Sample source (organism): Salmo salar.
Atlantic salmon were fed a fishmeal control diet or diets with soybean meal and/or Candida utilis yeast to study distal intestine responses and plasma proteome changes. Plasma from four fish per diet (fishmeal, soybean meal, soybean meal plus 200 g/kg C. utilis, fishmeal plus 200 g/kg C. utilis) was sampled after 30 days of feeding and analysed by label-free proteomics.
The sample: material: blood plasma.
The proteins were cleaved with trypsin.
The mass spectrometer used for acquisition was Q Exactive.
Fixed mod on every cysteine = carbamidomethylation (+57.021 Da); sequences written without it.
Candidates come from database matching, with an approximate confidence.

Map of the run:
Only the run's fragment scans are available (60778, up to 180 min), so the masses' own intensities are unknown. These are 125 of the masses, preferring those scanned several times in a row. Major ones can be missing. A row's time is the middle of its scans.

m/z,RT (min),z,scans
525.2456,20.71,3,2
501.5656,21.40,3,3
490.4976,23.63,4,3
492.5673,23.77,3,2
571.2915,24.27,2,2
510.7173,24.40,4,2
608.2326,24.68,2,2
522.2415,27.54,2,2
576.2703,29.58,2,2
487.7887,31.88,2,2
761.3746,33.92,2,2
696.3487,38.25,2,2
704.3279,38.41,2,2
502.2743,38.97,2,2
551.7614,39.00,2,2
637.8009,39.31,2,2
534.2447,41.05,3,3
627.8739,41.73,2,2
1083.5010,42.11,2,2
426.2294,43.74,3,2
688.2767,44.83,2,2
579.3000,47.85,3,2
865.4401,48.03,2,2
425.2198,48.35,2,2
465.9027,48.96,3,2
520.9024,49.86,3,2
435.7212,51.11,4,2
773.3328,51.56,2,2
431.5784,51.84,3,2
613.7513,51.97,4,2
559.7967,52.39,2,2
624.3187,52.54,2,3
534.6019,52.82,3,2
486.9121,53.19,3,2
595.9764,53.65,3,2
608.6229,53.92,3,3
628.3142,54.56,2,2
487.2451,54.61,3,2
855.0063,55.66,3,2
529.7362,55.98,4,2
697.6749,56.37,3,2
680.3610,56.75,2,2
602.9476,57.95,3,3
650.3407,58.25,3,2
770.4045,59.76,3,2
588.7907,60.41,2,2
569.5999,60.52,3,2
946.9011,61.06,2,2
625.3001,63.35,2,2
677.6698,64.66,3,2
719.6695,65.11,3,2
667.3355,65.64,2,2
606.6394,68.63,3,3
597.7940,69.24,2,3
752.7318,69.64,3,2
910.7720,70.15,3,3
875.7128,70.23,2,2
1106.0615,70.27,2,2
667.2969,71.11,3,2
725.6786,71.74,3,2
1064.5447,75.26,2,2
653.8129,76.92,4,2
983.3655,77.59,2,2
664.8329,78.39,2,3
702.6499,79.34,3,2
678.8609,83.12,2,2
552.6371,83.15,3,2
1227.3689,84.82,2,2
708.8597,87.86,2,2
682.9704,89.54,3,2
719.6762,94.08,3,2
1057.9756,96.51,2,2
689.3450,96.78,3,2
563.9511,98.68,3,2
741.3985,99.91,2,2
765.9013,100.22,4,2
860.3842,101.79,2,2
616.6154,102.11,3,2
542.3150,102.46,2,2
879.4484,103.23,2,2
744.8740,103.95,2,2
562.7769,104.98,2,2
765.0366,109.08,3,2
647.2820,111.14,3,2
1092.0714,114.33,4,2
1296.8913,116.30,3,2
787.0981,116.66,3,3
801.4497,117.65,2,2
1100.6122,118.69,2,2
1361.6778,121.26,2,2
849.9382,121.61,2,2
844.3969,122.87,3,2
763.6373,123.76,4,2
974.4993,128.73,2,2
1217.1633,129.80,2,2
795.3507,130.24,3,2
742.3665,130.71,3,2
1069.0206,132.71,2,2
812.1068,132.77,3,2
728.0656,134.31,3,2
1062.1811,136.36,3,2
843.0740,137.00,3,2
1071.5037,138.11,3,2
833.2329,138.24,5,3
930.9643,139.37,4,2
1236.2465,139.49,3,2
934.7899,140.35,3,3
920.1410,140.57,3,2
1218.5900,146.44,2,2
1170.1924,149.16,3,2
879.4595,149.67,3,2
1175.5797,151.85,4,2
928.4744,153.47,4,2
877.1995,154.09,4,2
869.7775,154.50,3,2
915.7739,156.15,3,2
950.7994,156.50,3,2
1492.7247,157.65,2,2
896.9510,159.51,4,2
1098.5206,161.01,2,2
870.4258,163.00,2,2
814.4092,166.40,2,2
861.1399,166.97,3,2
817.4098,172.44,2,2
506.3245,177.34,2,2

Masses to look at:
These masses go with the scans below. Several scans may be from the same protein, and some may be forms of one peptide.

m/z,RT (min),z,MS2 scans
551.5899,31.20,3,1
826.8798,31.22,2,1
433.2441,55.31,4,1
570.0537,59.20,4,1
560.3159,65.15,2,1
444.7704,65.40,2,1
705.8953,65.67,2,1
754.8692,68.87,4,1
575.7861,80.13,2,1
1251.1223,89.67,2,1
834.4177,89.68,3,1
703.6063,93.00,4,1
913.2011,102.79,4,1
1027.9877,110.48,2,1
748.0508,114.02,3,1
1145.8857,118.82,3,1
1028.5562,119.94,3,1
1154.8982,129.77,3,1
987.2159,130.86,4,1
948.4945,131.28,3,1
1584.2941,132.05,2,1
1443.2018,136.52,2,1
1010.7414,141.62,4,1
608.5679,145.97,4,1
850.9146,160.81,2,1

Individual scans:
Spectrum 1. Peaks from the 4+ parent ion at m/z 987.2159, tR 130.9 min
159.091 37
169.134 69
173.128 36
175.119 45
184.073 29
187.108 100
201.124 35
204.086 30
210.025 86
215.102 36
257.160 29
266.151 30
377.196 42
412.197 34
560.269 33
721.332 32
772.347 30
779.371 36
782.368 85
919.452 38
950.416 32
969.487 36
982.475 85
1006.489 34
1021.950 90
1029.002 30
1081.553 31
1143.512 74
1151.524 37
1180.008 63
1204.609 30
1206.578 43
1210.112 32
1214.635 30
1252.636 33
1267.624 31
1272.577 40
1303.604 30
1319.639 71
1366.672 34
Identified fragments:
Imm-W	159.091
a2	173.128
b2	201.124
y2-H2O	257.160
y5	721.332
y7	950.416
precursor-H2O(4+)	982.475
b9	1006.489
y16(2+)	1021.950
y18(2+)	1143.512
y9	1206.578
y10	1319.639
Peptide call: LSPDGFFLEISPVSVANEGDYECVIKQNDMEWQK via the M+1 peak
Probability: 55%
Could also be: none

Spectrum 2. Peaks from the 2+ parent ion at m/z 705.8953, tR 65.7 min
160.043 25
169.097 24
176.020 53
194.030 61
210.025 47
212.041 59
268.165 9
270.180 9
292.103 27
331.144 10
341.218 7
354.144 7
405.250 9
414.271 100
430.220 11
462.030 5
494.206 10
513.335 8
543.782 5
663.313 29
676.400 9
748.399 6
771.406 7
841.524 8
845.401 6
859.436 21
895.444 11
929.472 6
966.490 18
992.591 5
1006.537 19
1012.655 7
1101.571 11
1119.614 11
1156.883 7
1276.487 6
Identified fragments:
internal VPA	268.165
internal AMQ	331.144
b3	405.250
y4	414.271
internal AMQY	494.206
y5	513.335
y6	676.400
y9	1006.537
y10	1119.614
Peptide call: YKLAMQYVPAVK
Probability: 90%
Could also be: none

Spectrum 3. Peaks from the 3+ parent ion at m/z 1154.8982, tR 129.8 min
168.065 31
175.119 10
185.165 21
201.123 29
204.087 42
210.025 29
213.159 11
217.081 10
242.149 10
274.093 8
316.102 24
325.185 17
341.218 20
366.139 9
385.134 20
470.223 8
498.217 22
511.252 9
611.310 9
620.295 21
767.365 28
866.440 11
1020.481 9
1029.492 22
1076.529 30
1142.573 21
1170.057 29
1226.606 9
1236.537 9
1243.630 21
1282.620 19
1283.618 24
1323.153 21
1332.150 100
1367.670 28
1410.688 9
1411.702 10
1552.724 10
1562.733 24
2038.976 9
Identified fragments: none made
Peptide call: no confident match

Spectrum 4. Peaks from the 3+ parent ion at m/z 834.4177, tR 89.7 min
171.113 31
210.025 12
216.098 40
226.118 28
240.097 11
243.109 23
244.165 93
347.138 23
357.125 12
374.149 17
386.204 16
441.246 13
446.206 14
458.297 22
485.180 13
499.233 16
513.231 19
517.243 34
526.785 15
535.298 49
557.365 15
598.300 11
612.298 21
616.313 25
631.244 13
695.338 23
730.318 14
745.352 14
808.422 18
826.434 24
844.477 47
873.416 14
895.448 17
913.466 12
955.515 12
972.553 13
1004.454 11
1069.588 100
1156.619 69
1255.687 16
Identified fragments:
b2	171.113
internal SQ	216.098
internal PQ	226.118
internal NQ	243.109
y2	244.165
internal SQM	347.138
internal QMN	374.149
b4	386.204
internal VSQM	446.206
y4	458.297
b5-H2O	499.233
internal PQGTE	513.231
b5	517.243
y10-NH3(2+)	526.785
y10(2+)	535.298
y5	557.365
b6-H2O	598.300
internal PQGTEV	612.298
b6	616.313
b7	745.352
y8	844.477
b8	873.416
y9-NH3	955.515
b9	1004.454
y10	1069.588
y11	1156.619
y12	1255.687
Peptide call: AVSQMVEQMNQVSPQGTEVTLPK
Probability: 99%
Could also be: none

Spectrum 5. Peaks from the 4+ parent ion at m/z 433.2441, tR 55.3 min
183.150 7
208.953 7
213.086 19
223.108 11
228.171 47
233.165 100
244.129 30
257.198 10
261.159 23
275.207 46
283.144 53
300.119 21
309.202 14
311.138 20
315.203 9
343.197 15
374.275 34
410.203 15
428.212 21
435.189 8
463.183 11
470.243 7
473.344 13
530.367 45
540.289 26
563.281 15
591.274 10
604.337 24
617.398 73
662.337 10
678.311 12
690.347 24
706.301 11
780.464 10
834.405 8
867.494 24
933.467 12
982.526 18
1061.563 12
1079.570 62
Identified fragments:
internal PD	213.086
internal VK	228.171
a2	233.165
internal SGV	244.129
y2-H2O	257.198
b2	261.159
y2	275.207
internal FY-CO	283.144
internal PDS	300.119
y6(2+)	309.202
internal FY	311.138
internal SGVV	343.197
y3	374.275
internal KPDS	428.212
internal PDSY	463.183
y4	473.344
y5	530.367
y10(2+)	540.289
y11(2+)	604.337
y6	617.398
y7	780.464
y8	867.494
b8-NH3	933.467
y9	982.526
y10-H2O	1061.563
y10	1079.570
Peptide call: LFYVKPDSYSGVVKK
Probability: 99%
Could also be: none

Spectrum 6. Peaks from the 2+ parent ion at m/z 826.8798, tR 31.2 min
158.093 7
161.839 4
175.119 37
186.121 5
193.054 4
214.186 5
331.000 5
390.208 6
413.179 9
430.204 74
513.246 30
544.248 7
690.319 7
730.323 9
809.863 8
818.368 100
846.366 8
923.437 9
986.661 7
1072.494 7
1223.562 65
Identified fragments:
y1-NH3	158.093
y1	175.119
y4	390.208
b4-NH3	413.179
b4	430.204
b5	544.248
b6	730.323
precursor-NH3(2+)	818.368
y9	923.437
y11	1223.562
Peptide call: RTGDNWGQGQYGASR
Probability: 90%
Could also be: none

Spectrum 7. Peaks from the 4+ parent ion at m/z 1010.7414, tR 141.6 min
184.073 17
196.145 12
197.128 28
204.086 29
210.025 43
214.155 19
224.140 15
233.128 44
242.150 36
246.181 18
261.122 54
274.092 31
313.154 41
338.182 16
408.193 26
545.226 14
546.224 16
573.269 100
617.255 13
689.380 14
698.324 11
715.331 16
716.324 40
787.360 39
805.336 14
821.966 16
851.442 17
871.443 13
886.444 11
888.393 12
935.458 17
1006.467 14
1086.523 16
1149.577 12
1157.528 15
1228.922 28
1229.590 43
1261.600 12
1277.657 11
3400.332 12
Identified fragments:
a2	214.155
b2-H2O	224.140
b2	242.150
y2	246.181
b3-H2O	338.182
y6	689.380
y21(3+)	851.442
y10	1149.577
b20-H2O(2+)	1157.528
Peptide call: QLNPTETGEMVDGDRLEWLFGPFEKDMTITLNDVK via the M+1 peak
Probability: 60%
Could also be: none

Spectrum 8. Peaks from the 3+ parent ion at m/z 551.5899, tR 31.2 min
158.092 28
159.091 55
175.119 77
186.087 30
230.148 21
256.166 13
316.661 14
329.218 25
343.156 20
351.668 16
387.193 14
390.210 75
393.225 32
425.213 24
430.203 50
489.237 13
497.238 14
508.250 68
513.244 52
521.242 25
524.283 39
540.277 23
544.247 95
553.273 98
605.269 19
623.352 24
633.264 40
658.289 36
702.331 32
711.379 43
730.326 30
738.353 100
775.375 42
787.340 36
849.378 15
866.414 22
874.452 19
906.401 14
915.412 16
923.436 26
The same neutral mass as scan 6, in a different charge state and at about the same time. The peaks in common include that scan's b4, b5, b6, y1, y4 and y9.
Identified fragments:
b3(2+)	158.092
Imm-W	159.091
y1	175.119
internal GQ	186.087
y4	390.210
b4	430.203
b5	544.247
y5	553.273
a6	702.331
b6	730.326
y7	738.353
y8-NH3	849.378
y8	866.414
y9-NH3	906.401
b8	915.412
y9	923.436
Peptide call: RTGDNWGQGQYGASR
Probability: 99%
Could also be: none

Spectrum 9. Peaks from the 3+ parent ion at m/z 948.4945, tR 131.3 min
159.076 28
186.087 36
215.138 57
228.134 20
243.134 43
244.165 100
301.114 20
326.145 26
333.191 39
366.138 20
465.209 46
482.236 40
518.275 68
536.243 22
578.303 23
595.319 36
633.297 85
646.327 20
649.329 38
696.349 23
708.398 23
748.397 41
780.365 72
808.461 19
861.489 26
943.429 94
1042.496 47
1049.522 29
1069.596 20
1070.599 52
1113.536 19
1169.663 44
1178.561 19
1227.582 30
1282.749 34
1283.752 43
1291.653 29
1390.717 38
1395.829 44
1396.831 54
Identified fragments:
internal NA	186.087
a2	215.138
internal LN	228.134
b2	243.134
internal N(deam)GQ	301.114
y2	333.191
y4	518.275
internal PAHTE	536.243
y5	633.297
b12(2+)	646.327
internal PAHTEL	649.329
y6	780.365
y7	943.429
y8	1042.496
b10	1049.522
y9	1113.536
b11	1178.561
y10	1227.582
b12	1291.653
b13	1390.717
Peptide call: ELVDSVPAHTELVLLNAVYFN(deam)GQWK
Probability: 98%
Could also be: none

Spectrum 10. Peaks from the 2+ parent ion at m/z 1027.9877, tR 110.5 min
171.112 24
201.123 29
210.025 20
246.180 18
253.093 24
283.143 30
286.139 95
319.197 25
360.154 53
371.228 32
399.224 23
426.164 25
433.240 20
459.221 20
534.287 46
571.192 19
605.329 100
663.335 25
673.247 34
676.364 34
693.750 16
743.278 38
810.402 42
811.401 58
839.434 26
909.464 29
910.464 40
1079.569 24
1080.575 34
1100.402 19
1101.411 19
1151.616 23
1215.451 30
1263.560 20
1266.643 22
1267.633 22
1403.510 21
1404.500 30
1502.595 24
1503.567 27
Identified fragments:
b2	171.112
y2	246.180
b3	286.139
internal PFD	360.154
a4	371.228
b4	399.224
internal PFDV	459.221
y5	605.329
y6	676.364
y7	839.434
Peptide call: GIDIVCN(deam)DGATVYAPFDVK
Probability: 75%
Could also be: GLDIVCN(deam)DGATVYAPFDVK (prob. 5%)

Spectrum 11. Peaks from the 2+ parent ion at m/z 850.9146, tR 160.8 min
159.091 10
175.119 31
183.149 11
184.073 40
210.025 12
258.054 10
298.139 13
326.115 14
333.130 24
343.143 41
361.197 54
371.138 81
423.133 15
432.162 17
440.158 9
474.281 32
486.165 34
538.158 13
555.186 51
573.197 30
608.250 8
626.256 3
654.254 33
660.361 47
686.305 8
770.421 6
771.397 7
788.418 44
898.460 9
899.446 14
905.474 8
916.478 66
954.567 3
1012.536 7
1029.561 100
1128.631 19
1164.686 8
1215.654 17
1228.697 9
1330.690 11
Identified fragments:
Imm-W	159.091
y1	175.119
b2	258.054
a3	343.143
y2	361.197
b3	371.138
y3	474.281
b4	486.165
b5-H2O	555.186
b5	573.197
b6-H2O	654.254
y4	660.361
y5-NH3	771.397
y5	788.418
y6-NH3	899.446
y6	916.478
y7-NH3	1012.536
y7	1029.561
y8	1128.631
y9	1215.654
y10	1330.690
Peptide call: CN(-nh3)LDSVLQQWIWR
Probability: 75%
Could also be: none

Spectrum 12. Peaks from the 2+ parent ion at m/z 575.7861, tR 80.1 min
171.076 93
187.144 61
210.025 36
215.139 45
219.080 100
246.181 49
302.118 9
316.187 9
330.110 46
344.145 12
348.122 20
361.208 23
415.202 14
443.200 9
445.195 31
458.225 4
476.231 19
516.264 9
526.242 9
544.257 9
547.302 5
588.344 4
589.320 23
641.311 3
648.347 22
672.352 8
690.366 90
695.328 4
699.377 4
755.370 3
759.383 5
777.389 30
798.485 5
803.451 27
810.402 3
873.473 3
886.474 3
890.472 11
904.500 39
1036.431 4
Identified fragments:
internal TI-CO	187.144
internal TI	215.139
a2	219.080
y2	246.181
internal TIT	316.187
b3-H2O	330.110
internal LN(deam)D	344.145
b3	348.122
y3	361.208
b4-H2O	443.200
internal TLN(deam)D	445.195
y4-H2O	458.225
y4	476.231
y5	589.320
y6-H2O	672.352
y6	690.366
y7	803.451
y8	904.500
Peptide call: DMTITLN(deam)DVK
Probability: 99%
Could also be: none

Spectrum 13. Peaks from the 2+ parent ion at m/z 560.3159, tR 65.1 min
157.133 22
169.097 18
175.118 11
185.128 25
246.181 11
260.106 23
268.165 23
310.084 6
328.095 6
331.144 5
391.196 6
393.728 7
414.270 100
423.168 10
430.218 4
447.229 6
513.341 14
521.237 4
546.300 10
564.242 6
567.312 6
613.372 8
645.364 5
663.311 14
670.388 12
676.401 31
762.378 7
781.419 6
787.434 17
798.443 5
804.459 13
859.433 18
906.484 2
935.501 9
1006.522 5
Relative to scan 2, this peptide measures about 291.16 Da lighter. Shared peaks include that scan's y4, y5 and y6.
Identified fragments:
a2	157.133
internal PA	169.097
b2	185.128
y2	246.181
internal MQ	260.106
internal VPA	268.165
internal AMQ	331.144
internal QYV	391.196
y4	414.270
internal MQY	423.168
y5	513.341
y6	676.401
y7-NH3	787.434
y7	804.459
y8	935.501
Peptide call: LAMQYVPAVK
Probability: 99%
Could also be: none

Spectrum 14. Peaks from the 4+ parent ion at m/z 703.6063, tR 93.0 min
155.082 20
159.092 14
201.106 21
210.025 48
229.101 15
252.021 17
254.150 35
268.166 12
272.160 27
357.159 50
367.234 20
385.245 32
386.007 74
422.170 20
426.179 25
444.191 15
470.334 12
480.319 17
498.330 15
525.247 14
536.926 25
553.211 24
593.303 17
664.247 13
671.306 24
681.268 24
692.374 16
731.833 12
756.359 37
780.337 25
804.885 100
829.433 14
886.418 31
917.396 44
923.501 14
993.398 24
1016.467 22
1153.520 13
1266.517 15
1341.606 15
Identified fragments:
internal PG	155.082
internal PM-CO	201.106
internal PM	229.101
b3-H2O	254.150
internal PGI	268.166
b3	272.160
internal PMQ	357.159
b4-H2O	367.234
b4	385.245
y3	422.170
internal PMQS	444.191
a5	470.334
b5-H2O	480.319
b5	498.330
y14(3+)	536.926
y4	553.211
internal PGITSH	593.303
y5-NH3	664.247
y11(2+)	671.306
y5	681.268
y13(2+)	756.359
y6	780.337
y14(2+)	804.885
y15(2+)	886.418
y7	917.396
b9-H2O	923.501
y8	1016.467
y9	1153.520
y11	1341.606
Peptide call: IGTLLPMQSVYPGITSHVHVQMCDK
Probability: 99%
Could also be: none

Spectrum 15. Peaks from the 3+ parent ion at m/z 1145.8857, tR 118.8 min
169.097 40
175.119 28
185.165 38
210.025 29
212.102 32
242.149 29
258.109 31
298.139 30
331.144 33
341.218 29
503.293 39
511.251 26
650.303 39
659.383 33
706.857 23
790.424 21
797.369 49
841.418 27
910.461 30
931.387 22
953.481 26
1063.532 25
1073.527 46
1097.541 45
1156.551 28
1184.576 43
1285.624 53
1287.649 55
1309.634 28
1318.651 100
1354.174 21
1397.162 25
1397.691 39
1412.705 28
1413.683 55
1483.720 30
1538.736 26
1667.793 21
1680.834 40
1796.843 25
Identified fragments: none made
Peptide call: unassigned

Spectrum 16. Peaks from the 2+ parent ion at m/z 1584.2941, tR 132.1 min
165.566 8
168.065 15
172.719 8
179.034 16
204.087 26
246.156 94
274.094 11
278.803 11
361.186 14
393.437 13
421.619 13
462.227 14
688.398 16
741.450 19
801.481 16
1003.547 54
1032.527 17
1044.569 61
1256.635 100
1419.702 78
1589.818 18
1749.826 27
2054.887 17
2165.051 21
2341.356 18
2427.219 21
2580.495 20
Identified fragments:
y2	246.156
y3	361.186
y4	462.227
y6	688.398
b7	741.450
y7	801.481
b9	1003.547
y9	1044.569
y11	1256.635
y12	1419.702
y14	1589.818
y15	1749.826
y19	2165.051
Peptide call: KIGLSELFDSTNLCGLYPDNELLLTDAR
Probability: 90%
Could also be: none

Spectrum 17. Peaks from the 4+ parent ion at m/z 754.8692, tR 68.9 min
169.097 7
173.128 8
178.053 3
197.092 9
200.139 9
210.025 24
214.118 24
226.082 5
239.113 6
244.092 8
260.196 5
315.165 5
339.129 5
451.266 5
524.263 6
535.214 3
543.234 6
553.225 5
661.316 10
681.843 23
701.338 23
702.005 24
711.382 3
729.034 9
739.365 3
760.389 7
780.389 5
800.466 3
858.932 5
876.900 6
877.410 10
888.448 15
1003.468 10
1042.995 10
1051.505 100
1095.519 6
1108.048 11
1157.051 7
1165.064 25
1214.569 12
Identified fragments:
b2-NH3	197.092
b2	214.118
internal NE-H2O	226.082
internal NE	244.092
a3	315.165
y3	524.263
internal PCER	543.234
y4	661.316
y16(3+)	701.338
y5	760.389
y12(2+)	780.389
y6	888.448
y7	1003.468
y16-NH3(2+)	1042.995
y16(2+)	1051.505
y17(2+)	1108.048
y18(2+)	1165.064
Peptide call: VNEGSTVNLPCERPPFSKDQVHWYR via the M+1 peak
Probability: 90%
Could also be: none

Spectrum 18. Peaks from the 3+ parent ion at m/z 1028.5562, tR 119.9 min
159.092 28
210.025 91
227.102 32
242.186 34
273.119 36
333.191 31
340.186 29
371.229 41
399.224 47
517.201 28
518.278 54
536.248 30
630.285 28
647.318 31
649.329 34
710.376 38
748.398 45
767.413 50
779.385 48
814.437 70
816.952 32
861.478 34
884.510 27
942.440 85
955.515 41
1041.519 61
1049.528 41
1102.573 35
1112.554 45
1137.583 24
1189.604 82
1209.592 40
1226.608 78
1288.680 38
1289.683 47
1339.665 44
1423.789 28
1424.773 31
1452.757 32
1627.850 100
Identified fragments:
Imm-W	159.092
b2	242.186
y2	333.191
b3	371.229
y4	518.278
internal PAHTE	536.248
internal PAHTEL	649.329
b13(2+)	710.376
y6	779.385
b8	884.510
y7	942.440
y8	1041.519
y9	1112.554
y10	1226.608
y11	1339.665
y12	1452.757
Peptide call: IKELVDSVPAHTELVLLNAVYFNGQWK
Probability: 99%
Could also be: none

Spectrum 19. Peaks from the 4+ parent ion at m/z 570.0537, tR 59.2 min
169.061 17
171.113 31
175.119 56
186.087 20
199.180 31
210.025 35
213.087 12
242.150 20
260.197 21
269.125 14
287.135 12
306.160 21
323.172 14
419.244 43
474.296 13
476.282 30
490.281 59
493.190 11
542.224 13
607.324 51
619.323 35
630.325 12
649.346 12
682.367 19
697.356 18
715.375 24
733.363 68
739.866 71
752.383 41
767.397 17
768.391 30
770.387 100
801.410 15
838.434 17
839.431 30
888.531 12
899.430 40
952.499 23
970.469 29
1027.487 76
Identified fragments: none made
Peptide call: no peptide assigned

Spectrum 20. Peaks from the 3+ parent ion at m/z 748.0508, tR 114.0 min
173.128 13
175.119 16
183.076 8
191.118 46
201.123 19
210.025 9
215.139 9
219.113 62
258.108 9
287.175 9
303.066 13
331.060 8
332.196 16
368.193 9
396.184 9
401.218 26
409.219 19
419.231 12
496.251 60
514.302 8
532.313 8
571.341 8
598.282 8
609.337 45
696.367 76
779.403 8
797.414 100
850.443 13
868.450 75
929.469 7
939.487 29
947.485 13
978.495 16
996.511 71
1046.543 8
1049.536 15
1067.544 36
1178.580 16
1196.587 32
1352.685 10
Identified fragments:
internal LS-CO	173.128
y1	175.119
a2	191.118
internal LS	201.123
internal LT	215.139
b2	219.113
internal EQ	258.108
b3	332.196
b4-H2O	401.218
y3	409.219
b4	419.231
y4	496.251
b5-H2O	514.302
b5	532.313
y5	609.337
y6	696.367
y7-H2O	779.403
y7	797.414
y8-H2O	850.443
y8	868.450
b9-H2O	929.469
y9	939.487
b9	947.485
y10-H2O	978.495
y10	996.511
b10	1046.543
y11-H2O	1049.536
y11	1067.544
y12-H2O	1178.580
y12	1196.587
y14	1352.685
Peptide call: AFLSLTEQGVEAGAATSLSFSR
Probability: 99%
Could also be: none

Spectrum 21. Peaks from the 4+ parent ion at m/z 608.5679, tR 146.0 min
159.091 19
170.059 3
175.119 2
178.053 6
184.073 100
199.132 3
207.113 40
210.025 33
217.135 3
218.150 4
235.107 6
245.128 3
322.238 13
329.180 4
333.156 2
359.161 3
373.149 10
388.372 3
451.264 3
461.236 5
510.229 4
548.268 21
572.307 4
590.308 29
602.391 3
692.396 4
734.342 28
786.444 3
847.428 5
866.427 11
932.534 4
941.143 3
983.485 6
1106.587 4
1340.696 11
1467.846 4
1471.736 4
Identified fragments:
Imm-W	159.091
a2	207.113
y2	218.150
b2	235.107
y3-NH3	329.180
y6-NH3(2+)	359.161
y4	461.236
y5	548.268
y6	734.342
y7	847.428
b9	983.485
b12	1340.696
b13	1471.736
Peptide call: SFSSFSALRPFLMILWSDQAK
Probability: 90%
Could also be: none

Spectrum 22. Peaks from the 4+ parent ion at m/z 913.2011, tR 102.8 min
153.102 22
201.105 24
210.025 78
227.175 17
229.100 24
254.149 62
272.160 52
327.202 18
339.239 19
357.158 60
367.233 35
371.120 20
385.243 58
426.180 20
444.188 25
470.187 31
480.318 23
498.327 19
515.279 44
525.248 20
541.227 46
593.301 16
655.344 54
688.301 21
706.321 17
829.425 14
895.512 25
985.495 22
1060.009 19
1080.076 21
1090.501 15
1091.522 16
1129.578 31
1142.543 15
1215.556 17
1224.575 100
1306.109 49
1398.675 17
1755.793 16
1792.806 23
Against scan 14, the neutral mass is about 838.38 Da heavier. The peaks in common include scan 14's b3, b4 and b5. Moved by the same mass, divided by the ion's charge: that scan's y7 to 1755.793 (y14 here), y11(2+) to 1090.501 (y18(2+) here).
Identified fragments:
b2-H2O	153.102
b3-H2O	254.149
b3	272.160
internal PTK	327.202
internal PMQ	357.158
b4-H2O	367.233
b4	385.243
internal PMQS	444.188
b5-H2O	480.318
b5	498.327
internal PGITSH	593.301
y5	655.344
internal PMQSVY	706.321
y8	985.495
y18(2+)	1090.501
y21-NH3(2+)	1215.556
y24(2+)	1398.675
y14	1755.793
Peptide call: IGTLLPMQSVYPGITSHVHVQMCDKSDPTKYF
Probability: 90%
Could also be: none

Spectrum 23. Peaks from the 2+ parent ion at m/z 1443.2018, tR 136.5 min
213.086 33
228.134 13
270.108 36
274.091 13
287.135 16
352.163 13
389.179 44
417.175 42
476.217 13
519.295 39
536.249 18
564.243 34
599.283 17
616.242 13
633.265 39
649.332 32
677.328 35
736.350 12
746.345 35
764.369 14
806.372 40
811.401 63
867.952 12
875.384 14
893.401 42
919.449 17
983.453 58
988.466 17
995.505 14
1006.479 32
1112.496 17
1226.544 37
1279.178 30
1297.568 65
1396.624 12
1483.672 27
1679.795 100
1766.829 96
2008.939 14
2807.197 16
Identified fragments:
internal PD	213.086
internal PDG	270.108
internal GFF	352.163
internal PDGF	417.175
y4	519.295
internal PDGFF	564.243
b6-H2O	599.283
internal PDGFFL	677.328
b7-H2O	746.345
b7	764.369
y6	811.401
y8	983.453
b9-H2O	988.466
b9	1006.479
y9	1112.496
y10	1226.544
y11	1297.568
y12	1396.624
y13	1483.672
y15	1679.795
y16	1766.829
y18	2008.939
Peptide call: LSPDGFFLEISPVSVANEGDYECVIK
Probability: 99%
Could also be: none

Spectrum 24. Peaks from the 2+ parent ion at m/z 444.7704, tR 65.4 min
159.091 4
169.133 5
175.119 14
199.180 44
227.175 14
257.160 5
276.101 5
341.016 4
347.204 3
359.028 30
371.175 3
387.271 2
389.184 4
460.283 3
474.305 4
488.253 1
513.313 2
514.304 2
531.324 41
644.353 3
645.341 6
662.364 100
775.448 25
Identified fragments:
y1	175.119
a2	199.180
b2	227.175
y2-NH3	257.160
internal MGS	276.101
y3	387.271
internal LMGS	389.184
y4	474.305
y5-H2O	513.313
y5	531.324
y6-H2O	644.353
y6-NH3	645.341
y6	662.364
y7	775.448
Peptide call: ILMGSLVR
Probability: 99%
Could also be: none

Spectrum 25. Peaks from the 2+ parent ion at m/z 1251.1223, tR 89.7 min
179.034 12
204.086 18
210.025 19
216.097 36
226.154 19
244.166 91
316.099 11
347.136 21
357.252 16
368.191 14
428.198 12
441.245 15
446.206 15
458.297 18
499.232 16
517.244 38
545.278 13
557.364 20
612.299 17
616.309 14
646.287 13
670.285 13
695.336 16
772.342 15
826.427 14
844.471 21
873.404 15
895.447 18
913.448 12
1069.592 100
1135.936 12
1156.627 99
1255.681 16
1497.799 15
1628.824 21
The same neutral mass as scan 4, in a different charge state and at about the same time. Shared peaks include scan 4's b8, y2, y4, y5, y8, y10, y11 and y12.
Identified fragments:
internal SQ	216.097
y2-H2O	226.154
y2	244.166
internal SQM	347.136
y3	357.252
b4-H2O	368.191
internal VSQM	446.206
y4	458.297
b5-H2O	499.232
b5	517.244
y5	557.364
internal PQGTEV	612.299
b6	616.309
y8	844.471
b8	873.404
y10	1069.592
y11	1156.627
y12	1255.681
y14	1497.799
y15	1628.824
Peptide call: AVSQMVEQMNQVSPQGTEVTLPK
Probability: 99%
Could also be: none

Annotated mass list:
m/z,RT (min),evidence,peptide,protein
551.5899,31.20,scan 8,RTGDNWGQGQYGASR,Leukocyte cell-derived chemotaxin-2 isoform X1 (A0A1S3RSY3)
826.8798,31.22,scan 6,RTGDNWGQGQYGASR,Leukocyte cell-derived chemotaxin-2 isoform X1 (A0A1S3RSY3)
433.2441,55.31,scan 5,LFYVKPDSYSGVVKK,Leukocyte cell-derived chemotaxin-2 isoform X1 (A0A1S3RSY3)
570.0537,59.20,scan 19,not assigned,-
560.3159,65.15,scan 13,LAMQYVPAVK,Plasma protease C1 inhibitor (A0A1S3RGH0)
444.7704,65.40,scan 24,ILMGSLVR,Protein LEG1 homolog (A0A1S3M9N9)
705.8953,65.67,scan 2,YKLAMQYVPAVK,Plasma protease C1 inhibitor (A0A1S3RGH0)
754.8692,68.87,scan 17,VNEGSTVNLPCERPPFSKDQVHWYR via the M+1 peak,Plasma protease C1 inhibitor (A0A1S3RGH0)
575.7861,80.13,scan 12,DMTITLN(deam)DVK,Plasma protease C1 inhibitor (A0A1S3RGH0)
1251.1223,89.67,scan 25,AVSQMVEQMNQVSPQGTEVTLPK,Plasma protease C1 inhibitor (A0A1S3RGH0)
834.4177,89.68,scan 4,AVSQMVEQMNQVSPQGTEVTLPK,Plasma protease C1 inhibitor (A0A1S3RGH0)
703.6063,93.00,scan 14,IGTLLPMQSVYPGITSHVHVQMCDK,Leukocyte cell-derived chemotaxin-2 isoform X1 (A0A1S3RSY3)
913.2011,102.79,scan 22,IGTLLPMQSVYPGITSHVHVQMCDKSDPTKYF,Leukocyte cell-derived chemotaxin-2 isoform X1 (A0A1S3RSY3)
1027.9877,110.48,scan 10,GIDIVCN(deam)DGATVYAPFDVK (uncertain),"Leukocyte cell-derived chemotaxin-2 isoform X1 (A0A1S3RSY3), if the peptide is right"
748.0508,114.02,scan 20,AFLSLTEQGVEAGAATSLSFSR,Plasma protease C1 inhibitor (A0A1S3RGH0)
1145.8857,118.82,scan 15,not assigned,-
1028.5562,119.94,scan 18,IKELVDSVPAHTELVLLNAVYFNGQWK,Plasma protease C1 inhibitor (A0A1S3RGH0)
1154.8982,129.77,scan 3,not assigned,-
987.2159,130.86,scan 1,LSPDGFFLEISPVSVANEGDYECVIKQNDMEWQK via the M+1 peak (uncertain),"Plasma protease C1 inhibitor (A0A1S3RGH0), if the peptide is right"
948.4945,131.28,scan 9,ELVDSVPAHTELVLLNAVYFN(deam)GQWK,Plasma protease C1 inhibitor (A0A1S3RGH0)
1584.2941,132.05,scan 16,KIGLSELFDSTNLCGLYPDNELLLTDAR,Plasma protease C1 inhibitor (A0A1S3RGH0)
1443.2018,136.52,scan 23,LSPDGFFLEISPVSVANEGDYECVIK,Plasma protease C1 inhibitor (A0A1S3RGH0)
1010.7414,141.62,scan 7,QLNPTETGEMVDGDRLEWLFGPFEKDMTITLNDVK via the M+1 peak (uncertain),"Plasma protease C1 inhibitor (A0A1S3RGH0), if the peptide is right"
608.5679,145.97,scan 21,SFSSFSALRPFLMILWSDQAK,Plasma protease C1 inhibitor (A0A1S3RGH0)
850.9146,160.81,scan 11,CN(-nh3)LDSVLQQWIWR (uncertain),"Uncharacterized protein LOC106587700 (A0A1S3PVP1), if the peptide is right"

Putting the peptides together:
- Scans 2, 4, 9, 12, 13, 16, 17, 18, 20, 21, 23 and 25: 11 peptides of Plasma protease C1 inhibitor (LOC106602690, A0A1S3RGH0). These scans cover residues 72-97, 121-145, 182-191, 386-412, 442-453, 491-513, 528-555 and 558-600 of its 611 residues. Scans 1 and 7 may belong here too.
- Scans 5, 6, 8, 14 and 22: 4 peptides of Leukocyte cell-derived chemotaxin-2 isoform X1 (LOC106604583, A0A1S3RSY3). These scans cover residues 80-94, 150-164 and 168-199 of its 199 residues. Scan 10 may belong here too.